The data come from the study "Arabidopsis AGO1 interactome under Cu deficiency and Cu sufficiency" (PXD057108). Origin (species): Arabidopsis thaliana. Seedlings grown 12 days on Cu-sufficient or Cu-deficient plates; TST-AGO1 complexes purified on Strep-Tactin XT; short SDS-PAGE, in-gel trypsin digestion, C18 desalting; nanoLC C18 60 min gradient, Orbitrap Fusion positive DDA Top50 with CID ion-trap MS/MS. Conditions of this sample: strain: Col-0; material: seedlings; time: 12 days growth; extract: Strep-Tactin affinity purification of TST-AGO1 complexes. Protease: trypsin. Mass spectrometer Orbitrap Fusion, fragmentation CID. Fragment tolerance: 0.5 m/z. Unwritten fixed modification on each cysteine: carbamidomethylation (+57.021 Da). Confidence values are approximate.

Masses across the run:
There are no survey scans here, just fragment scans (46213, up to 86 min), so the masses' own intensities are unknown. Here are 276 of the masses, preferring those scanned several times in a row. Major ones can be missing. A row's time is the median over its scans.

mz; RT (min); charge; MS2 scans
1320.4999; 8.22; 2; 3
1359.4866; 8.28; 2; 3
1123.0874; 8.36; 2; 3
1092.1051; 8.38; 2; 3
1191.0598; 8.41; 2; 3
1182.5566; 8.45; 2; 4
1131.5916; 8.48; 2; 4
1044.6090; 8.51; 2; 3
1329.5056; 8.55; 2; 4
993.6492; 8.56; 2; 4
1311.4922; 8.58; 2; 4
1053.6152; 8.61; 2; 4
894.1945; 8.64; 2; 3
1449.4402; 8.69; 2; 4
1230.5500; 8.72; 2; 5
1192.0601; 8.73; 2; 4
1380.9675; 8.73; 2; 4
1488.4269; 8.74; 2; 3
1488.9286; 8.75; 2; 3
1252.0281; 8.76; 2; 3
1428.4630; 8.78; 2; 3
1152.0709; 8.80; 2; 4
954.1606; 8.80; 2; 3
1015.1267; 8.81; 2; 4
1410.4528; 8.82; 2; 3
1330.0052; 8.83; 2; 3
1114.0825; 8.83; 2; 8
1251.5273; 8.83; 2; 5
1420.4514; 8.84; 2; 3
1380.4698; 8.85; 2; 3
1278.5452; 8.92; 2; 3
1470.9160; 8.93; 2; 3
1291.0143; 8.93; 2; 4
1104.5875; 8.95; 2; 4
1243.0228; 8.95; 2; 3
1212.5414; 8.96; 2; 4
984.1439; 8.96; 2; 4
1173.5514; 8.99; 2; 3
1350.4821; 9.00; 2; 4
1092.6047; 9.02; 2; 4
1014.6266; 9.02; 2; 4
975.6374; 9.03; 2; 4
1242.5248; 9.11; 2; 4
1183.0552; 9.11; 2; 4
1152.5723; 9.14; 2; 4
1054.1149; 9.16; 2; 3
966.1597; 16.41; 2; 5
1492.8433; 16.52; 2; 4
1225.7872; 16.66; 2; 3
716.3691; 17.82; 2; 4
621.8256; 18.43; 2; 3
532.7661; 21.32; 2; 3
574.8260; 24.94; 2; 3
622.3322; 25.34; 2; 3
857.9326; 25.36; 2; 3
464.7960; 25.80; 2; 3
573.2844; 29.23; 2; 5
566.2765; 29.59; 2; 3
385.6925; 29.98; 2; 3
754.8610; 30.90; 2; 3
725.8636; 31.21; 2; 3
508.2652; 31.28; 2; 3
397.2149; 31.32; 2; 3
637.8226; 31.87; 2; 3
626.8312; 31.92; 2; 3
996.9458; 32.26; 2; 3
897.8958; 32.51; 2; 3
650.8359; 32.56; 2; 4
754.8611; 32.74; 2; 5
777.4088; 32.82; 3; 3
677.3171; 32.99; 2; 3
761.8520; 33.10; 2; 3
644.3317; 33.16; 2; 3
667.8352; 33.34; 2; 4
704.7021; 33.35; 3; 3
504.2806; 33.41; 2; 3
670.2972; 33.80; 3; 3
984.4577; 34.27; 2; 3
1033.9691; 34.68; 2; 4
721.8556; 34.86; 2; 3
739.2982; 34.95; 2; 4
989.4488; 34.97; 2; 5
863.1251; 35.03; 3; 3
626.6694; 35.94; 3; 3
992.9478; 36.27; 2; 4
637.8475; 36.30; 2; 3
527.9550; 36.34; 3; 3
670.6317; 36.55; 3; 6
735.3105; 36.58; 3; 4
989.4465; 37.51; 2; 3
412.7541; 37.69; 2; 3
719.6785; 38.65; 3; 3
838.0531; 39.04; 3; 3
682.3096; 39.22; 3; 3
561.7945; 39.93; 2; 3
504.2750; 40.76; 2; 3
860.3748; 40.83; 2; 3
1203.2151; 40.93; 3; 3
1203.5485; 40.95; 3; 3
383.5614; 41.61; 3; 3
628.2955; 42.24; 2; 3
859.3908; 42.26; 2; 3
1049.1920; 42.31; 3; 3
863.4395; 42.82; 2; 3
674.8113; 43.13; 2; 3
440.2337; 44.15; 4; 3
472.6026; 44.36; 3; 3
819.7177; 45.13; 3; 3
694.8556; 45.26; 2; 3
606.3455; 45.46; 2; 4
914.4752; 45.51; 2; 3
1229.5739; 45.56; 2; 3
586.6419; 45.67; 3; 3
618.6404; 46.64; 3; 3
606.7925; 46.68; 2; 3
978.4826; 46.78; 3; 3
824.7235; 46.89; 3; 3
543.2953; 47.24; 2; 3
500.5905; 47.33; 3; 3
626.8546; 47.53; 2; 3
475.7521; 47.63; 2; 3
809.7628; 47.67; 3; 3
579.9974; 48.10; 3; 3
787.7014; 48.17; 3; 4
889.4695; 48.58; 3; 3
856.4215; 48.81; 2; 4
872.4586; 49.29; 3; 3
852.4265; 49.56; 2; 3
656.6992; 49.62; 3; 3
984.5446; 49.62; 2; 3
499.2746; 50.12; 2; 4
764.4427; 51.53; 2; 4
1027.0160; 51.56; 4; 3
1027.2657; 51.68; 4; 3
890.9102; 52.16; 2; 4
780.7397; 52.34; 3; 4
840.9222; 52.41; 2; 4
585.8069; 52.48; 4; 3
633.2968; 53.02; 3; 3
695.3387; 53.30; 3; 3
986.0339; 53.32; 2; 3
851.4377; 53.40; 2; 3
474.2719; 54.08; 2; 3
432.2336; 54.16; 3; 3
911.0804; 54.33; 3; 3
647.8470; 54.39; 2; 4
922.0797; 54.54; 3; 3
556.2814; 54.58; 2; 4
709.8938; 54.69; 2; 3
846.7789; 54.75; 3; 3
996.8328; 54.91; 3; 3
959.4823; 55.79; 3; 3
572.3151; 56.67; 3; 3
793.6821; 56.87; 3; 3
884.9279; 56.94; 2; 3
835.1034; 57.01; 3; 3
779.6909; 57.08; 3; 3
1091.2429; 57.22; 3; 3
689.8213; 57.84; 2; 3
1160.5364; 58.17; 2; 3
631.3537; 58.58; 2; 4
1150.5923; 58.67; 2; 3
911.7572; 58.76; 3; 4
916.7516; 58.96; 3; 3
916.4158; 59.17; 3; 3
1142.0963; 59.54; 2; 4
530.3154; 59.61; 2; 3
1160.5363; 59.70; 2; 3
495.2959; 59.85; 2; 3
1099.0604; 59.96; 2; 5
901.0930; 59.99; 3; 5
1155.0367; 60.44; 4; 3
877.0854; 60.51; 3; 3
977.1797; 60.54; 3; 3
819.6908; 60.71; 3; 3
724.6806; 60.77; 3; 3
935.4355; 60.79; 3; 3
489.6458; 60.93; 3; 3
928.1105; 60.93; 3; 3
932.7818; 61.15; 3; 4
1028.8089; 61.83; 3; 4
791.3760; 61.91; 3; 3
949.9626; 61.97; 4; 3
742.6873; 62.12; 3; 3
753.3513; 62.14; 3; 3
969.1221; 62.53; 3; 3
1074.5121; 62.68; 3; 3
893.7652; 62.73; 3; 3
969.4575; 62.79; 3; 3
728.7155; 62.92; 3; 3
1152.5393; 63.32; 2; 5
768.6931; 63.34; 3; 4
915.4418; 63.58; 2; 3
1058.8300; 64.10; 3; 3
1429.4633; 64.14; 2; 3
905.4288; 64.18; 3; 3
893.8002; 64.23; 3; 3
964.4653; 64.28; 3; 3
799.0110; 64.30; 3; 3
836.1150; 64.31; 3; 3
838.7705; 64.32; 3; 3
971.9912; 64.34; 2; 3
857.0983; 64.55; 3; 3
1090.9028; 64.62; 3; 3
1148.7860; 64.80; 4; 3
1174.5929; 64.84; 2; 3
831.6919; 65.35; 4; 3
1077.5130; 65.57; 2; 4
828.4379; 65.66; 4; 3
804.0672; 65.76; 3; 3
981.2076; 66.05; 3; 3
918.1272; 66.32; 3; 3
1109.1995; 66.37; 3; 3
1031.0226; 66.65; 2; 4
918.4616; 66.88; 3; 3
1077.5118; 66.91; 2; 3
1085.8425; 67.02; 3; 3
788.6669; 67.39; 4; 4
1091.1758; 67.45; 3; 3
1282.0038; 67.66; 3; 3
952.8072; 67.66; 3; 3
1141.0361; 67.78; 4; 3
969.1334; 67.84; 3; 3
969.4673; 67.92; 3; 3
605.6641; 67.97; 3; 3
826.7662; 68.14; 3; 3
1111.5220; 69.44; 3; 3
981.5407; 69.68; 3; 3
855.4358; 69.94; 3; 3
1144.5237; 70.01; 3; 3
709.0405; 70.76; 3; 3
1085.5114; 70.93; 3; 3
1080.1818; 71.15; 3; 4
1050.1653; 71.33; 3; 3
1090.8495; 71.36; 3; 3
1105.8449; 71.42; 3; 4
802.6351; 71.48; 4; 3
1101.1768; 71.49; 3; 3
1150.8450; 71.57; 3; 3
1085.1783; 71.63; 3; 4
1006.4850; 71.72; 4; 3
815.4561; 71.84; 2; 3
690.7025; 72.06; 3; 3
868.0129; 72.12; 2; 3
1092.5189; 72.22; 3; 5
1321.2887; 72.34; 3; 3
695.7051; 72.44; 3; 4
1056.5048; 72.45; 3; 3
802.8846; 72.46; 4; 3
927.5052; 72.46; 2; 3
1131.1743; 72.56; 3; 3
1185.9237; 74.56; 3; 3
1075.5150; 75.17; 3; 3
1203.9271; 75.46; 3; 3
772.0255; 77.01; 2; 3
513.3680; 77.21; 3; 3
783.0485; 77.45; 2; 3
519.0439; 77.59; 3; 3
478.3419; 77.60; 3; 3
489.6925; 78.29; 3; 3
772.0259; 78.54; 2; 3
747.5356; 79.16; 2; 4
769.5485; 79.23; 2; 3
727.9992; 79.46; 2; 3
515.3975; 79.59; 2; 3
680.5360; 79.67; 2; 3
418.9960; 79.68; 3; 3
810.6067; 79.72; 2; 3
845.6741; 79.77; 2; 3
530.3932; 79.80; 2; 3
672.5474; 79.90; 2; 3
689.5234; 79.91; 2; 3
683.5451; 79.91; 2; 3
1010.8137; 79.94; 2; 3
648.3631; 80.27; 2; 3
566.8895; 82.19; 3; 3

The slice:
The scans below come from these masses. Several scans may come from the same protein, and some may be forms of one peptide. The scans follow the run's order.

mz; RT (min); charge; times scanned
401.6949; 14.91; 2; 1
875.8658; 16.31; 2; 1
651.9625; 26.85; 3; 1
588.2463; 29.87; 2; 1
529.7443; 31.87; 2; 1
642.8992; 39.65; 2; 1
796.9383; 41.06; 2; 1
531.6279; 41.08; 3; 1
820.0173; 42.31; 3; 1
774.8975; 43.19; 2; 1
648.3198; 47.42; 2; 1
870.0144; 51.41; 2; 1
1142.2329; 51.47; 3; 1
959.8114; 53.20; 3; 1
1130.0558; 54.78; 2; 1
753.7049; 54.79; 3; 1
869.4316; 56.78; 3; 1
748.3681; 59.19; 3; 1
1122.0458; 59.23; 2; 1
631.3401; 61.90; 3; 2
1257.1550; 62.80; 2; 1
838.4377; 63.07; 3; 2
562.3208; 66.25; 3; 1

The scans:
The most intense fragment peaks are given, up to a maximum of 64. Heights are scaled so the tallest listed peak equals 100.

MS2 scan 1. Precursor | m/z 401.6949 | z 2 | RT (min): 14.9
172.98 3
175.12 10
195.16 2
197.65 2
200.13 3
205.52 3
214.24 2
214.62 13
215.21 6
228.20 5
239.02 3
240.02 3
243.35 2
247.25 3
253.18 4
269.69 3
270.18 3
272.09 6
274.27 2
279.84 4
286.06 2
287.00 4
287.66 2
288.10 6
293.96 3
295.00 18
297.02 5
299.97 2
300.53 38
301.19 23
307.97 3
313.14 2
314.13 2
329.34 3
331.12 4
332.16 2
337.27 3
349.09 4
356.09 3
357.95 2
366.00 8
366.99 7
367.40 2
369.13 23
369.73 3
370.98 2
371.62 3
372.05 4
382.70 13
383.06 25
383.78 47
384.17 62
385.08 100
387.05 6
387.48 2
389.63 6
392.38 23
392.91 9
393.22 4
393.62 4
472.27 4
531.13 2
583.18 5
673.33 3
Peak identities: {"y1+ +R": 175.12, "y3+ +DP": 387.05, "y3-H2O+": 369.13, "a3+": 301.19, "precursor-H2O++": 392.91}
Ranked matches:
* RDGSDPR (confidence 90%)
From: ARAD2 (AXX17_At5g43150, A0A178UFZ9)

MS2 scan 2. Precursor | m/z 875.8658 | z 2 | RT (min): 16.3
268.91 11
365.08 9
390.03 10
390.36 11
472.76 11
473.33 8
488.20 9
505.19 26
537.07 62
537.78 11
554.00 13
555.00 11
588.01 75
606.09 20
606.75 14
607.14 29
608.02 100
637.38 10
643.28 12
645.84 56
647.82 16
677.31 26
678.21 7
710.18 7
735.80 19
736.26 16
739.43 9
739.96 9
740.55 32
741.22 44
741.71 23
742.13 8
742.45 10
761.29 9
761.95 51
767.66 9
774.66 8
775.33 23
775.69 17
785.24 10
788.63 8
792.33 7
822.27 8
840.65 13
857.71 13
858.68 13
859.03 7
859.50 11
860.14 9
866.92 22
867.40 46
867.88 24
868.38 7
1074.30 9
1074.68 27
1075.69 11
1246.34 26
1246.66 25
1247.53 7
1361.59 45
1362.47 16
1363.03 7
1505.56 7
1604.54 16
Peak identities: {"y4+": 390.36, "y5+ +D": 505.19, "y7+ +GD": 677.31, "y8+ +D": 792.33, "y12++": 645.84, "b10+": 1074.30, "b10++": 537.78, "b12+ +GD": 1246.34, "b13+ +D": 1361.59, "b15+ +GS": 1505.56, "b16+ +V": 1604.54, "y5-NH3+": 488.20, "b8-H2O+": 785.24, "precursor-H2O++": 866.92, "y7+ M+1": 678.21, "b13+ M+1": 1362.47}
Ranked matches:
* SNSGDNNNRDGDDGSVK (confidence 99%)
From: PB1 domain-containing protein (AN1_LOCUS7164, A0A654EQW2)

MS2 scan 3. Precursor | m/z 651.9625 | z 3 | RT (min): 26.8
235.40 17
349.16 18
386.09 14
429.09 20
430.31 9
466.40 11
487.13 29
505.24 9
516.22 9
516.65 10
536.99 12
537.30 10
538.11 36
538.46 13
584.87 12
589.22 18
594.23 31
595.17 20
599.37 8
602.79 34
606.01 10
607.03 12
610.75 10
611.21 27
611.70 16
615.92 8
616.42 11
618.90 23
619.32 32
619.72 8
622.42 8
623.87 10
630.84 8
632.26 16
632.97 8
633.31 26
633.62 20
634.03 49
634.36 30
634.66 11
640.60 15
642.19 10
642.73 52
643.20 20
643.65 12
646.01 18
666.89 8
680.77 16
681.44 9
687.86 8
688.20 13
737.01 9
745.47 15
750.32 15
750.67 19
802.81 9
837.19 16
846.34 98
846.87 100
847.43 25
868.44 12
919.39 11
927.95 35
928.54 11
Peak identities: {"y4+": 466.40, "y5+ +Q": 594.23, "y7+ +GV": 750.32, "y12++": 687.86, "y14++ +DD": 802.81, "y15++ +S": 846.87, "y16++ +Y": 927.95, "y16+++": 619.32, "b10++": 602.79, "b12++ +GV": 680.77}
Ranked matches:
* VYSDDERSDHGVQAGYR (confidence 99%)
From: PB1 domain-containing protein (AN1_LOCUS7164, A0A654EQW2)

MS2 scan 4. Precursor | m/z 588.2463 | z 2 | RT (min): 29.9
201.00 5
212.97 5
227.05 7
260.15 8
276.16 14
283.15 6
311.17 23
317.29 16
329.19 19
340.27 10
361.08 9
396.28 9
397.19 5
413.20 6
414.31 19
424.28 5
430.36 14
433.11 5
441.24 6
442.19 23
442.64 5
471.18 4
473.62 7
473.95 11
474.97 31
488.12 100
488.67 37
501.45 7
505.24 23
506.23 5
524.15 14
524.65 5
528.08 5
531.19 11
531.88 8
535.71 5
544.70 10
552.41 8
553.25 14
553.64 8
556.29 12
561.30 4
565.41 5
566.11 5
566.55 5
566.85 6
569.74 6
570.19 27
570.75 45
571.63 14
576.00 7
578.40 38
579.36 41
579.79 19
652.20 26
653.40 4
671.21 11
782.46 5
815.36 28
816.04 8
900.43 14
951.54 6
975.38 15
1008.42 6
Peak identities: {"y2+ +TR": 276.16, "y5+ +GGD": 505.24, "y6+ +M[Oxidation]": 652.20, "y7+ +Y": 815.36, "y8+ +C": 975.38, "y8++": 488.12, "y9++ +L": 544.70, "b2+ +SL": 201.00, "b3+ +C": 361.08, "b4+ +Y": 524.15, "b5+ +M[Oxidation]": 671.21, "b8+ +GGD": 900.43, "precursor-H2O++": 579.36}
Ranked matches:
* SLCYM[Oxidation]GGDTR (confidence 99%)
From: PB1 domain-containing protein (AN1_LOCUS7164, A0A654EQW2)

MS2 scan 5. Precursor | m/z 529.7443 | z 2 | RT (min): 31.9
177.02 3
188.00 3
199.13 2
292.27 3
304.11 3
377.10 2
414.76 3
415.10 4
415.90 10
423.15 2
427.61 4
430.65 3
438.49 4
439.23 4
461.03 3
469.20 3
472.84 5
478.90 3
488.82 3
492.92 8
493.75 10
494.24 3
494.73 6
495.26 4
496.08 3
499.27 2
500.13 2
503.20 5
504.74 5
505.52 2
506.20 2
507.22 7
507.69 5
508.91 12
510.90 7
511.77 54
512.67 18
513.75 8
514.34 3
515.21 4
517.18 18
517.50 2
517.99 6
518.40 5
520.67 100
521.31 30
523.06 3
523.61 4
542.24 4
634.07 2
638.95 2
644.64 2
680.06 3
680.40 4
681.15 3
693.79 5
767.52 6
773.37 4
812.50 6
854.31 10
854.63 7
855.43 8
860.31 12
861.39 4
Peak identities: {"y5+": 517.18, "y6+ +Y": 680.40, "y7+ +S": 767.52, "y8+ +S": 854.31, "b3+ +GFS": 292.27, "b5+ +SY": 542.24, "y5-H2O+": 499.27, "precursor-H2O++": 520.67}
Ranked matches:
* GFSSYPSEGK (confidence 99%)
From: K Homology domain-containing protein (C24_LOCUS8841, A0A5S9X187)

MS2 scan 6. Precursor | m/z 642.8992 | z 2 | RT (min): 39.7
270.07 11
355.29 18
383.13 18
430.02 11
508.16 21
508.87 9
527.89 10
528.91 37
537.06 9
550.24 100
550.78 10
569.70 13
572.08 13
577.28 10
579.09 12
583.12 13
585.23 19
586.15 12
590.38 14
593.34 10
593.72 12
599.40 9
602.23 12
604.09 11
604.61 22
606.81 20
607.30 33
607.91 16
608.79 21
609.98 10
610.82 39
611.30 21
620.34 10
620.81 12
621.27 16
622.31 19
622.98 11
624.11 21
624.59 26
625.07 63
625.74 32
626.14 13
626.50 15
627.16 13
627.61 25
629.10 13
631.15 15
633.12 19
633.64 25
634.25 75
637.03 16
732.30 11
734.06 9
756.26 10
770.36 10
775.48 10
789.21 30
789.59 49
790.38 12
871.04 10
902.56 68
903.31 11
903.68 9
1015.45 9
Peak identities: {"y7+": 732.30, "y8+ +G": 789.59, "y9+ +I": 902.56, "y10+ +I": 1015.45, "b3+ +VGL": 270.07, "b4+ +I": 383.13, "a4+": 355.29, "precursor-H2O++": 634.25}
Ranked matches:
* VGLIIGKGGETIK (confidence 99%)
From: K Homology domain-containing protein (C24_LOCUS8841, A0A5S9X187)

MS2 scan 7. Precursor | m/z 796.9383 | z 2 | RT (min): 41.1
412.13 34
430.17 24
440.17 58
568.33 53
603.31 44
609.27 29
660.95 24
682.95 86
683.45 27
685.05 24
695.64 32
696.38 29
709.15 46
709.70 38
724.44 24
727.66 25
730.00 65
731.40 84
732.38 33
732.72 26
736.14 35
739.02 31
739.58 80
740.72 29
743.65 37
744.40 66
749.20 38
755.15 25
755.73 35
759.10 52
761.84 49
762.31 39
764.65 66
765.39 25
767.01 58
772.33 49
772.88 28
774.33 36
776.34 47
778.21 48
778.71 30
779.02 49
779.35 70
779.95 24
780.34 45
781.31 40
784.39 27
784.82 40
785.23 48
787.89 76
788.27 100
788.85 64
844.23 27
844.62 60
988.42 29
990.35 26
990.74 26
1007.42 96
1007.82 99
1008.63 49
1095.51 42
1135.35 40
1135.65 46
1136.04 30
Peak identities: {"y6+": 603.31, "y7+ +Q": 731.40, "y8+ +L": 844.62, "y9+ +Y": 1007.82, "y10+ +K": 1135.65, "b9+": 990.74, "a5+": 430.17, "b6-H2O+ or y10++": 568.33, "precursor-H2O++": 788.27, "y7+ M+1": 732.38, "y9+ M+1": 1008.63}
Ranked matches:
* GGETIKYLQLQSGAK (confidence 90%)
From: K Homology domain-containing protein (C24_LOCUS8841, A0A5S9X187)

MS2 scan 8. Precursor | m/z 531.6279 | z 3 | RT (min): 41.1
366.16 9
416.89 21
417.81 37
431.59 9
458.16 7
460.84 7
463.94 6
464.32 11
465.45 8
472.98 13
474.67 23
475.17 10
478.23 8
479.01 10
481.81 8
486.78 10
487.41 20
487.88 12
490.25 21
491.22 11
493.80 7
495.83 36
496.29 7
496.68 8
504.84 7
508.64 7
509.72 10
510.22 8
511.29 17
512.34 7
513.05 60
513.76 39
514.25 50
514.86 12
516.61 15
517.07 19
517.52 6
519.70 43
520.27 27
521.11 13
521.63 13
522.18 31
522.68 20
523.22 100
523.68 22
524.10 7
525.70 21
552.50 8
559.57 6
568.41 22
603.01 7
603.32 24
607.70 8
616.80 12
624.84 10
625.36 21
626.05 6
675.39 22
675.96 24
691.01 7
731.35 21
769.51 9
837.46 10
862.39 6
Peak identities: {"y5+": 490.25, "y6+ +L": 603.32, "y7+ +Q": 731.35, "y11++": 624.84, "y12++ +T": 675.39, "y14+++ +GE": 513.05, "b5+": 458.16, "b8+ +KYL": 862.39, "b9++ +Q": 495.83, "b10++ +L": 552.50, "y7++ or b7-H2O++": 366.16, "y10++ or b6-H2O+": 568.41}
Ranked matches:
* GGETIKYLQLQSGAK (confidence 99%)
From: K Homology domain-containing protein (C24_LOCUS8841, A0A5S9X187)

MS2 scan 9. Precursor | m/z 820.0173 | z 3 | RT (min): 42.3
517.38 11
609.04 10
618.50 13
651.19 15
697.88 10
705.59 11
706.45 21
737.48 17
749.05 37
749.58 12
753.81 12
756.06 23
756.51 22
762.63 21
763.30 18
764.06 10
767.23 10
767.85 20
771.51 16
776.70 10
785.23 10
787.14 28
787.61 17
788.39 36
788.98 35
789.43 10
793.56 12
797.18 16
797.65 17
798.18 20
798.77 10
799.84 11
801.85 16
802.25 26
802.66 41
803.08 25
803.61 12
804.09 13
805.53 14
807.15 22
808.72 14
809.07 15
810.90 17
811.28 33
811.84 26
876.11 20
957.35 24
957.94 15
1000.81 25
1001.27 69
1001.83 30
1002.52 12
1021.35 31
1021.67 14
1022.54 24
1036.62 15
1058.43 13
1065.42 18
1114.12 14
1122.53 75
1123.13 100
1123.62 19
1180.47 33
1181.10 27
Peak identities: {"y5+": 517.38, "y7+ +SY": 767.23, "y10+ +GFS": 1058.43, "y16++": 876.11, "y17++ +Y": 957.35, "y19++ +AS": 1036.62, "y21++ +N[Deamidated]G": 1122.53, "y21+++": 749.05, "y22++ +D": 1180.47, "b15++": 802.66, "y9+ or y18++": 1001.27}
Ranked matches:
* VDN[Deamidated]GASYDYGDNKGFSSYPSEGK (confidence 55%)
* VDNGASYDYGDN[Deamidated]KGFSSYPSEGK (confidence 30%)
Positional isomers that this scan does not fully resolve.
From: K Homology domain-containing protein (C24_LOCUS8841, A0A5S9X187)

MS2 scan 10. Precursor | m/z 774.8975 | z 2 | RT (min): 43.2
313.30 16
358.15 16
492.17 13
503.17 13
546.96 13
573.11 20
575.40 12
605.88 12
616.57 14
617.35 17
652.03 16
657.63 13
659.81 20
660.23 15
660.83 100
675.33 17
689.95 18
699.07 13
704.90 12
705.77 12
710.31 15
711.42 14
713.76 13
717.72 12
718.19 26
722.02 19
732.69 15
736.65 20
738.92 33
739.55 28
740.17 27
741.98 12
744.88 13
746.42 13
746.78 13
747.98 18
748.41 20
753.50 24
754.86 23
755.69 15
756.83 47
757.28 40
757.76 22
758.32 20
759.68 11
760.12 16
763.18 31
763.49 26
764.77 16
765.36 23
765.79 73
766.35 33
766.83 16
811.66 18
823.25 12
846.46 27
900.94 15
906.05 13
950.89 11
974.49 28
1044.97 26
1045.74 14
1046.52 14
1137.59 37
Peak identities: {"y3+ +NPK": 358.15, "y7+": 846.46, "y8+ +Q": 974.49, "y9+ +Y": 1137.59, "y12++ +GLA": 689.95, "b6+": 575.40, "b10-NH3+": 1046.52, "a4+": 313.30, "precursor-H2O++": 765.79}
Ranked matches:
* VAGLAYQCLSQNPK (confidence 90%)
From: Probable serine/threonine-protein kinase PBL17 (PBL17, Q8H1E3)

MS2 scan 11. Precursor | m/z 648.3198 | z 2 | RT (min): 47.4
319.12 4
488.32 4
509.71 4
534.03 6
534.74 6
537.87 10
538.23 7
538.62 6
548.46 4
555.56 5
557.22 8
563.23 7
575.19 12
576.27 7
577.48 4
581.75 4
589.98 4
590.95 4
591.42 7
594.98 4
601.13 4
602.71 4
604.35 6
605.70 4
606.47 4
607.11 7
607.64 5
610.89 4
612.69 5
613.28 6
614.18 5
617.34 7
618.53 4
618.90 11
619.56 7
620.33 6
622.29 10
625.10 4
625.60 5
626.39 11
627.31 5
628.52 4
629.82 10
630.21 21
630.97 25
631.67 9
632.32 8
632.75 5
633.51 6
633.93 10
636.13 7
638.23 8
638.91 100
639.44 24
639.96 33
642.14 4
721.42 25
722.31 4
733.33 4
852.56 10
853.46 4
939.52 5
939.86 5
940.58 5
Peak identities: {"y3+ +TAK": 319.12, "y7+": 721.42, "y8+ +M": 852.56, "y9+ +S": 939.52, "b6+": 575.19, "b8+ +AS": 733.33, "y6-H2O+": 632.32, "b6-H2O+": 557.22, "precursor-H2O++": 638.91, "y7+ M+1": 722.31, "y8+ M+1": 853.46}
Ranked matches:
* LGDASMASPFTAK (confidence 99%)
From: Probable manganese-transporting ATPase PDR2 (PDR2, Q9LT02)

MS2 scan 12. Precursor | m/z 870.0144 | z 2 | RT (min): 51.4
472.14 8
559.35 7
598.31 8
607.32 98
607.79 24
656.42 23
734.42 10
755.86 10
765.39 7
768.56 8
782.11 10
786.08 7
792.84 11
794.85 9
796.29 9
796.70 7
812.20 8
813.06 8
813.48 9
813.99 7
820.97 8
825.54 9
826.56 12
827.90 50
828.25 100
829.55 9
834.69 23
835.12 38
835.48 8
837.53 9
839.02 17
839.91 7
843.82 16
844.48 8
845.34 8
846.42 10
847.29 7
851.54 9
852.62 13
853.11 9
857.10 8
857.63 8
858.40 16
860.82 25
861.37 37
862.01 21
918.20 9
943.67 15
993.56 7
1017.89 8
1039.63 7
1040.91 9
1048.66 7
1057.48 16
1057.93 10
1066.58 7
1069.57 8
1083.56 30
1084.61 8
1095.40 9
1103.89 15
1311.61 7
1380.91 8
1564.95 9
Peak identities: {"y5+": 559.35, "y6+ +P": 656.42, "y9+ +SSL": 943.67, "y10+ +N": 1057.48, "y11++ +R": 607.32, "y15++": 813.48, "b7+": 796.29, "b10+ +SSL": 1083.56, "b13+ +PSL": 1380.91, "b15+ +IA": 1564.95, "y10-H2O+": 1039.63, "y12-NH3+": 1311.61, "b10-NH3+": 1066.58, "a7+": 768.56, "precursor-H2O++": 861.37, "b10+ M+1": 1084.61}
Ranked matches:
* IVVVDRNSSLPSLIAR (confidence 99%)
From: PB1 domain-containing protein (AN1_LOCUS7164, A0A654EQW2)

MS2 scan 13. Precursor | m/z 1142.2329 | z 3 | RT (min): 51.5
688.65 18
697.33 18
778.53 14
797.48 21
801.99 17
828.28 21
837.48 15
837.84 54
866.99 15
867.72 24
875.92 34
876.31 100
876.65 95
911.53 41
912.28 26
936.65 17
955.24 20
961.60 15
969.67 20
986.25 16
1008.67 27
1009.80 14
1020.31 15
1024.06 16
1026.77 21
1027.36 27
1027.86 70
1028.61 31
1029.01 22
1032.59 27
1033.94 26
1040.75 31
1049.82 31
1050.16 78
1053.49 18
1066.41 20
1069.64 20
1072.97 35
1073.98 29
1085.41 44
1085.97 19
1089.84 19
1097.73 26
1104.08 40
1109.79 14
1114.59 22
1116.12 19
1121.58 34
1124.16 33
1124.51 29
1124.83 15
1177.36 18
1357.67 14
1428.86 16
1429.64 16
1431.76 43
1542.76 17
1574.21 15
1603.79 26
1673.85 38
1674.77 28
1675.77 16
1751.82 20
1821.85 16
Peak identities: {"y13+": 1357.67, "y14+ +A": 1428.86, "y18++": 876.31, "y19+ +A": 1821.85, "y19++": 911.53, "y23++": 1124.16, "b11+": 1177.36, "b13++ +TP": 688.65, "b15++ +QV": 801.99, "b16+ +A": 1673.85, "b16++": 837.84, "b21++": 1033.94, "b22++ +A": 1069.64, "b29++": 1431.76, "b23-H2O++": 1104.08, "b16+ M+1": 1674.77}
Ranked matches:
* SPVYSERDGGETPQVAPPGAAASPLAENISVDNK via the M+1 peak (confidence 85%)
From: ENTH domain-containing protein (AXX17_At3g53770, A0A178VE01)

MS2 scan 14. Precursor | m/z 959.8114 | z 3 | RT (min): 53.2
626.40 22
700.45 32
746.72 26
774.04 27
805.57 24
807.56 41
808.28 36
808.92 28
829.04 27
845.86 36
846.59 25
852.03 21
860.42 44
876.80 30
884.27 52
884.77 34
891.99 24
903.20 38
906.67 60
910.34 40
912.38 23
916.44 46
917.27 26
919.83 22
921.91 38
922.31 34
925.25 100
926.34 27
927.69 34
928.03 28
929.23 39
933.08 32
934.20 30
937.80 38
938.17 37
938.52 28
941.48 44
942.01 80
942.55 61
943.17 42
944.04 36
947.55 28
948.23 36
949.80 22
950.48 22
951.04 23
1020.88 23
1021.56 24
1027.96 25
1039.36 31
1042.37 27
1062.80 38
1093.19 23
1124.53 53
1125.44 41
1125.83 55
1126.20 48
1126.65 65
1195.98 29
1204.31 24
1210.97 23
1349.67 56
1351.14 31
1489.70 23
Peak identities: {"y10+": 1124.53, "y12+ +PQ": 1349.67, "y22++": 1210.97, "y22+++": 807.56, "y23+++ +D": 845.86, "y24+++ +D": 884.27, "y25+++ +L": 921.91, "b9+": 1042.37, "b16++": 876.80, "y10+ M+1": 1125.44}
Ranked matches:
* LLDDGDERKGPMSLPQPYTFKPSPST via the M+1 peak (confidence 60%)
From: Reticulon-like protein (AT9943_LOCUS22468, A0A7G2FGZ8), if the peptide is right

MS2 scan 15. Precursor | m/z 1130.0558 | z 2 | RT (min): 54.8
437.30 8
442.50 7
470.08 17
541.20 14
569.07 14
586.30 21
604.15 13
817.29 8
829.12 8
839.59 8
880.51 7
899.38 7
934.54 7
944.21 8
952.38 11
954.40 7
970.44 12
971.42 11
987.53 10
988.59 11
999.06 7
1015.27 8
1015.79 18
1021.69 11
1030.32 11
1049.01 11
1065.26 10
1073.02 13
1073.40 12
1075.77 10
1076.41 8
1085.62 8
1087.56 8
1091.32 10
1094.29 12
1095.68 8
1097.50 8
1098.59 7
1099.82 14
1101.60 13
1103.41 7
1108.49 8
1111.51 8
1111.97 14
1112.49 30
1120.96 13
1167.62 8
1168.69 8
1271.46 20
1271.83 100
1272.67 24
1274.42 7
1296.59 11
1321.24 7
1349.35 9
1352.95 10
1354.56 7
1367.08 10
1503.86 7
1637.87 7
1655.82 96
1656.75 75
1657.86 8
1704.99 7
Peak identities: {"y10+": 1075.77, "y12+ +PV": 1271.83, "y16+": 1655.82, "b6+": 604.15, "b11+": 1085.62, "y16-H2O+": 1637.87, "b6-H2O+": 586.30, "b12-NH3+": 1167.62, "b10-H2O+ or y9-H2O+": 970.44, "y9+ or b10+": 988.59, "precursor-H2O++": 1120.96, "y12+ M+1": 1272.67, "y16+ M+1": 1656.75}
Ranked matches:
* QMSGTVPSSIPVSYGSFQGTTK (confidence 60%)
From: K Homology domain-containing protein (C24_LOCUS8841, A0A5S9X187), if the peptide is right

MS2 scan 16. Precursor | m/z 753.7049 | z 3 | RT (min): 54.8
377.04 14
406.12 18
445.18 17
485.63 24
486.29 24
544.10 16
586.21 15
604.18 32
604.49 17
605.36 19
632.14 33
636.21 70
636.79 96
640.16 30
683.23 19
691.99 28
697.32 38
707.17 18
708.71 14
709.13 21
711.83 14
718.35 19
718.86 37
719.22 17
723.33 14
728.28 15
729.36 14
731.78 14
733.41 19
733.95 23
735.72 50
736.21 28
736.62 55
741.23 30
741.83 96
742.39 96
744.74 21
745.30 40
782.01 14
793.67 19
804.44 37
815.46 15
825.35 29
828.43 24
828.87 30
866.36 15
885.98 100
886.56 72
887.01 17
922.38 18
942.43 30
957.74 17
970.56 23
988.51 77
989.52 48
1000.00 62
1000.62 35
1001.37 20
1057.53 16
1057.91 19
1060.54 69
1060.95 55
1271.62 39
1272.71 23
Peak identities: {"y4+": 406.12, "y8+": 825.35, "y14++": 736.62, "y16++ +PS": 828.87, "y20++": 1000.62, "b6+": 604.18, "b6-H2O+": 586.21, "y12++ or b13++": 636.21, "b10-H2O+ or y9-H2O+": 970.56, "y9+ or b10+": 988.51, "y12+ or b13+": 1271.62}
Ranked matches:
* QMSGTVPSSIPVSYGSFQGTTK (confidence 90%)
From: K Homology domain-containing protein (C24_LOCUS8841, A0A5S9X187)

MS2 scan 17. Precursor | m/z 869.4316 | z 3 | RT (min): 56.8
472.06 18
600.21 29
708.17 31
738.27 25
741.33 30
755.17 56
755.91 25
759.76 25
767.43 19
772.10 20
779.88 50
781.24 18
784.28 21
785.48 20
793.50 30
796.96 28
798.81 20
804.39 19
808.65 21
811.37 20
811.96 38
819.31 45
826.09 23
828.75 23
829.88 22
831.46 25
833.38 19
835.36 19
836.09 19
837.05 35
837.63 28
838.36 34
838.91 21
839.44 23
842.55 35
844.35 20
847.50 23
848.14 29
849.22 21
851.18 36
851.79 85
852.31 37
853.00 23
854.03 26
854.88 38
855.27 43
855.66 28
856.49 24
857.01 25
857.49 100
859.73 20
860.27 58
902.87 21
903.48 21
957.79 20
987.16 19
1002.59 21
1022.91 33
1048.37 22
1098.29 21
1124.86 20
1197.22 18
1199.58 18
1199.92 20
Peak identities: {"y11+": 1199.58, "b8+": 784.28, "b9+ +A": 855.27, "b19++": 844.35, "b22++ +ENI": 1022.91}
Ranked matches:
* DGGETPQVAPPGAAASPLAENISVDNK via the M+1 peak (confidence 50%)
From: ENTH domain-containing protein (AXX17_At3g53770, A0A178VE01), if the peptide is right

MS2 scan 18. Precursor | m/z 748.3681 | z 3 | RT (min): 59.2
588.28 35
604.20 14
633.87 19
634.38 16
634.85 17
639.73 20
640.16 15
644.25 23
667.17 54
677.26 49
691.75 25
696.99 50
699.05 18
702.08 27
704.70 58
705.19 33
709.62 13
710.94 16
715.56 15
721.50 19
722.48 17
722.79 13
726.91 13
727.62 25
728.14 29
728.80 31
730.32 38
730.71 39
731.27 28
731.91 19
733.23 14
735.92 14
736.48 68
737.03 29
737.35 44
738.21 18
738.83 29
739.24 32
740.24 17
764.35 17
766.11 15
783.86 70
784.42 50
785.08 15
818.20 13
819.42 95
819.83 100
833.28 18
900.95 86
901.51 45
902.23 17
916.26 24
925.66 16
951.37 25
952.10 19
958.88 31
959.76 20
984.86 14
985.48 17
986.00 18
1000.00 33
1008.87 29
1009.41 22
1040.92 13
Peak identities: {"y11++": 640.16, "y12++ +N": 696.99, "y14++ +SS": 783.86, "y15++ +A": 819.42, "y16++ +Y": 900.95, "y17++ +T": 951.37, "b6+": 677.26, "b7+ or b14++": 764.35}
Ranked matches:
* [Acetyl]-ALDTYASSNPNDVHEDVLLK (confidence 90%)
From: Reticulon-like protein (AT9943_LOCUS22468, A0A7G2FGZ8)

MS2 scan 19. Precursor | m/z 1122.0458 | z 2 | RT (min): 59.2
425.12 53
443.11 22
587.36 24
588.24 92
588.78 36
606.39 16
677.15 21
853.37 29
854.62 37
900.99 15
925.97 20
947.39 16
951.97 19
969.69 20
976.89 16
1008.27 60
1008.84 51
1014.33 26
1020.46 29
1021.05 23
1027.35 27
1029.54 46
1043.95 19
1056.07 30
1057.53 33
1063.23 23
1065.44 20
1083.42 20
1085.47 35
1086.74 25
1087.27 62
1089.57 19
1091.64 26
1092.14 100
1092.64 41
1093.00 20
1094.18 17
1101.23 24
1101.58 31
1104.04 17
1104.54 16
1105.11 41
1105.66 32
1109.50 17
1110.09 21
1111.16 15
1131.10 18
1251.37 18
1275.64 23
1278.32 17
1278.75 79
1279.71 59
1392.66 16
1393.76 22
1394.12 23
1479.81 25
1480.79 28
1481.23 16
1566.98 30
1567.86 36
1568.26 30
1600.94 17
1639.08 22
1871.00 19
Peak identities: {"y5+": 587.36, "y7+ +HE": 853.37, "y11+": 1278.75, "y12+ +N": 1392.66, "y13+ +S": 1479.81, "y14+ +S": 1566.98, "y16++ +YA": 900.99, "y18++ +DT": 1008.84, "b4+": 443.11, "b5+ +Y": 606.39, "b6+ +A": 677.15, "b17+": 1871.00, "b4-H2O+": 425.12, "b5-H2O+": 588.24, "b9-H2O+": 947.39, "y11+ M+1": 1279.71, "y13+ M+1": 1480.79, "y14+ M+1": 1567.86}
Ranked matches:
* [Acetyl]-ALDTYASSNPNDVHEDVLLK (confidence 99%)
From: Reticulon-like protein (AT9943_LOCUS22468, A0A7G2FGZ8)

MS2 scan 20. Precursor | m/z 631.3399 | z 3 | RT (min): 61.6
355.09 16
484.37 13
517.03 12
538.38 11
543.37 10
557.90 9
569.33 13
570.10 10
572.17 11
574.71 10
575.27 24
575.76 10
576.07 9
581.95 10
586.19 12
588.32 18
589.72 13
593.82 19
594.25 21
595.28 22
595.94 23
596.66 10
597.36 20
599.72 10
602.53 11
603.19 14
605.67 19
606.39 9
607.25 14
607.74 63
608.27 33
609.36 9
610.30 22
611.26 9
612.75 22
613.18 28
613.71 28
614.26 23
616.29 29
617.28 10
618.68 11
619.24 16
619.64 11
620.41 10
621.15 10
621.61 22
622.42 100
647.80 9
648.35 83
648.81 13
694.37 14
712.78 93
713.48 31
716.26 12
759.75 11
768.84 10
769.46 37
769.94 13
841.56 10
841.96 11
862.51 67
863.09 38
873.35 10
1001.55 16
Peak identities: none
Ranked matches: none found

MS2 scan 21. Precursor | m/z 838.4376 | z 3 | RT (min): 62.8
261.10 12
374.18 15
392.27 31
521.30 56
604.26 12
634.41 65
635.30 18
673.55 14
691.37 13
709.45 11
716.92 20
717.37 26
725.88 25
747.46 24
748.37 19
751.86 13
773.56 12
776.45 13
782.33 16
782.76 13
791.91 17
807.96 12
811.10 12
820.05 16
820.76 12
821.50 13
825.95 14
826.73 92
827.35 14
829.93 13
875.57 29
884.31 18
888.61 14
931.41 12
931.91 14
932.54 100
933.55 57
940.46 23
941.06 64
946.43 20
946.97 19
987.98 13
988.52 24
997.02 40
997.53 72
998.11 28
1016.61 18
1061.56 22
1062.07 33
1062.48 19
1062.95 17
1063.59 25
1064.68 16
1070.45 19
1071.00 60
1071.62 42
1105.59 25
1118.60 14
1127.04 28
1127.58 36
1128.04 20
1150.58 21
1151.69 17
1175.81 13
Peak identities: {"y4+": 392.27, "y6+ +LE": 634.41, "y7+ +I": 747.46, "y8+ +Q": 875.57, "y9+ +G": 932.54, "y11+ +SM": 1150.58, "y18++": 946.43, "y20++ +FT": 1071.00, "y21++ +L": 1127.04, "b6+": 709.45, "b15++": 820.05, "b16++ +Q": 884.31, "b17++ +I": 940.46, "b6-H2O+": 691.37, "b12-H2O++": 673.55, "b15-H2O++": 811.10, "y5+ or b4+": 521.30, "b13-H2O++ or y14-H2O++": 716.92, "y14++ or b13++": 725.88, "y19++ or b18++": 997.02, "b19++ or y20-H2O++": 1061.56, "y10+ or b9+": 1063.59, "y6+ M+1": 635.30, "y9+ M+1": 933.55, "y11+ M+1": 1151.69}
Ranked matches:
* LFLFTSKPEATQSMGQILESSAK (confidence 99%)
From: PB1 domain-containing protein (AN1_LOCUS7164, A0A654EQW2)

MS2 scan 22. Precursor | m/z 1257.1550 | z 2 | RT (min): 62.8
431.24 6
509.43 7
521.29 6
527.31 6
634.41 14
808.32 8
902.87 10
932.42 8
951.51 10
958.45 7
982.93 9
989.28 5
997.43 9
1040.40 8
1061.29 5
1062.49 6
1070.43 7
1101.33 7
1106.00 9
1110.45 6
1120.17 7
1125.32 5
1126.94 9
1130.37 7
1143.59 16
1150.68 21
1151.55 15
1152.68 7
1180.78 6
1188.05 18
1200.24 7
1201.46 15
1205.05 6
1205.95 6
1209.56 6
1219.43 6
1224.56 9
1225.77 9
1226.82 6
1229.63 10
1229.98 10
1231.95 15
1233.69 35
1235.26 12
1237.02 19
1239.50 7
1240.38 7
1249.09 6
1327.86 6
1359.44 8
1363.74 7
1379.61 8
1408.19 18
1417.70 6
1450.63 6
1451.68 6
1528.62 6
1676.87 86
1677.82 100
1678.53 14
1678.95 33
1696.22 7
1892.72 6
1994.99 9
The same neutral mass as scan 21, at another charge and at about the same time. Shared peaks include scan 21's y6+, y9+, y11+ and y21++.
Peak identities: {"y6+": 634.41, "y9+ +GQI": 932.42, "y11+ +SM": 1150.68, "y13+ +TQ": 1379.61, "y16+ +PEA": 1676.87, "y17++ +K": 902.87, "y21++": 1126.94, "b12+": 1363.74, "y19++ or b18++": 997.43, "y11+ M+1": 1151.55, "y16+ M+1": 1677.82}
Ranked matches:
* LFLFTSKPEATQSMGQILESSAK (confidence 99%)
From: PB1 domain-containing protein (AN1_LOCUS7164, A0A654EQW2)

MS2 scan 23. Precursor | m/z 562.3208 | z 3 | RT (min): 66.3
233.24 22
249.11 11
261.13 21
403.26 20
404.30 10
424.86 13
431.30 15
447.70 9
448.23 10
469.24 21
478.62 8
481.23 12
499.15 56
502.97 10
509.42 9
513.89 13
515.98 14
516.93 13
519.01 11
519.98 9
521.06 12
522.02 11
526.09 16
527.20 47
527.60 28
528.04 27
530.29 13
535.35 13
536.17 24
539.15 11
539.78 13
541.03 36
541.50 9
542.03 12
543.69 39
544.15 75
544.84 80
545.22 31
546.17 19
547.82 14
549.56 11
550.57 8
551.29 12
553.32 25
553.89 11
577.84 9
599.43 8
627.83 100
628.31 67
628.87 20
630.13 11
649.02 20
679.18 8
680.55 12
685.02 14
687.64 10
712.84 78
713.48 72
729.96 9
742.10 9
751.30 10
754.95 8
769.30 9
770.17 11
Peak identities: {"y11++": 627.83, "y13++ +GL": 712.84, "b2+ +FL": 261.13, "b4+ +GL": 431.30, "b9++": 499.15, "b10++ +P": 547.82}
Ranked matches:
* FLGLPLLKDPDMVAR (confidence 95%)
From: Endochitinase At2g43610 (At2g43610, O22842)

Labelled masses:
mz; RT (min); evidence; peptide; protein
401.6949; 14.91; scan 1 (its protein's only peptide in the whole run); RDGSDPR; ARAD2 (A0A178UFZ9) (rests on one peptide)
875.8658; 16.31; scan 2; SNSGDNNNRDGDDGSVK; PB1 domain-containing protein (A0A654EQW2)
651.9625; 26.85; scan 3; VYSDDERSDHGVQAGYR; PB1 domain-containing protein (A0A654EQW2)
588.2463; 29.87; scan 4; SLCYM[Oxidation]GGDTR; PB1 domain-containing protein (A0A654EQW2)
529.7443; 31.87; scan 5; GFSSYPSEGK; K Homology domain-containing protein (A0A5S9X187)
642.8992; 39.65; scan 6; VGLIIGKGGETIK; K Homology domain-containing protein (A0A5S9X187)
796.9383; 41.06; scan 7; GGETIKYLQLQSGAK; K Homology domain-containing protein (A0A5S9X187)
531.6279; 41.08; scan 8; GGETIKYLQLQSGAK; K Homology domain-containing protein (A0A5S9X187)
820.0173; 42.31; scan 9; VDN[Deamidated]GASYDYGDNKGFSSYPSEGK (site uncertain); K Homology domain-containing protein (A0A5S9X187)
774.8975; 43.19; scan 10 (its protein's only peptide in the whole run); VAGLAYQCLSQNPK; PBL17 (rests on one peptide)
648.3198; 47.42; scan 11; LGDASMASPFTAK; PDR2
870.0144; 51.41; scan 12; IVVVDRNSSLPSLIAR; PB1 domain-containing protein (A0A654EQW2)
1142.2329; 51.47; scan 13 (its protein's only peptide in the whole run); SPVYSERDGGETPQVAPPGAAASPLAENISVDNK via the M+1 peak; ENTH domain-containing protein (A0A178VE01) (rests on one peptide)
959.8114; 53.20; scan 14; LLDDGDERKGPMSLPQPYTFKPSPST via the M+1 peak (uncertain); Reticulon-like protein (A0A7G2FGZ8), if the peptide is right
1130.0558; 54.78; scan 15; QMSGTVPSSIPVSYGSFQGTTK (uncertain); K Homology domain-containing protein (A0A5S9X187), if the peptide is right
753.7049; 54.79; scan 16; QMSGTVPSSIPVSYGSFQGTTK; K Homology domain-containing protein (A0A5S9X187)
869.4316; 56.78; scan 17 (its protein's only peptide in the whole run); DGGETPQVAPPGAAASPLAENISVDNK via the M+1 peak (uncertain); ENTH domain-containing protein (A0A178VE01), if the peptide is right (rests on one peptide)
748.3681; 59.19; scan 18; [Acetyl]-ALDTYASSNPNDVHEDVLLK; Reticulon-like protein (A0A7G2FGZ8)
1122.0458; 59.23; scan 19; [Acetyl]-ALDTYASSNPNDVHEDVLLK; Reticulon-like protein (A0A7G2FGZ8)
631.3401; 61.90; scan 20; unknown; -
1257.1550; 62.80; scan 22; LFLFTSKPEATQSMGQILESSAK; PB1 domain-containing protein (A0A654EQW2)
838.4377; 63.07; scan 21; LFLFTSKPEATQSMGQILESSAK; PB1 domain-containing protein (A0A654EQW2)
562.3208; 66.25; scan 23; FLGLPLLKDPDMVAR; At2g43610

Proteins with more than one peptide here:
- Scans 2, 3, 4, 12, 21 and 22: 5 peptides of PB1 domain-containing protein (AN1_LOCUS7164, A0A654EQW2). These scans cover residues 93-118, 176-198, 238-254 and 380-396 of its 720 residues.
- Scans 5, 6, 7, 8, 9 and 16: 5 peptides of K Homology domain-containing protein (C24_LOCUS8841, A0A5S9X187). These scans cover residues 92-136, 152-166 and 241-253 of its 637 residues. Scan 15 may belong here too.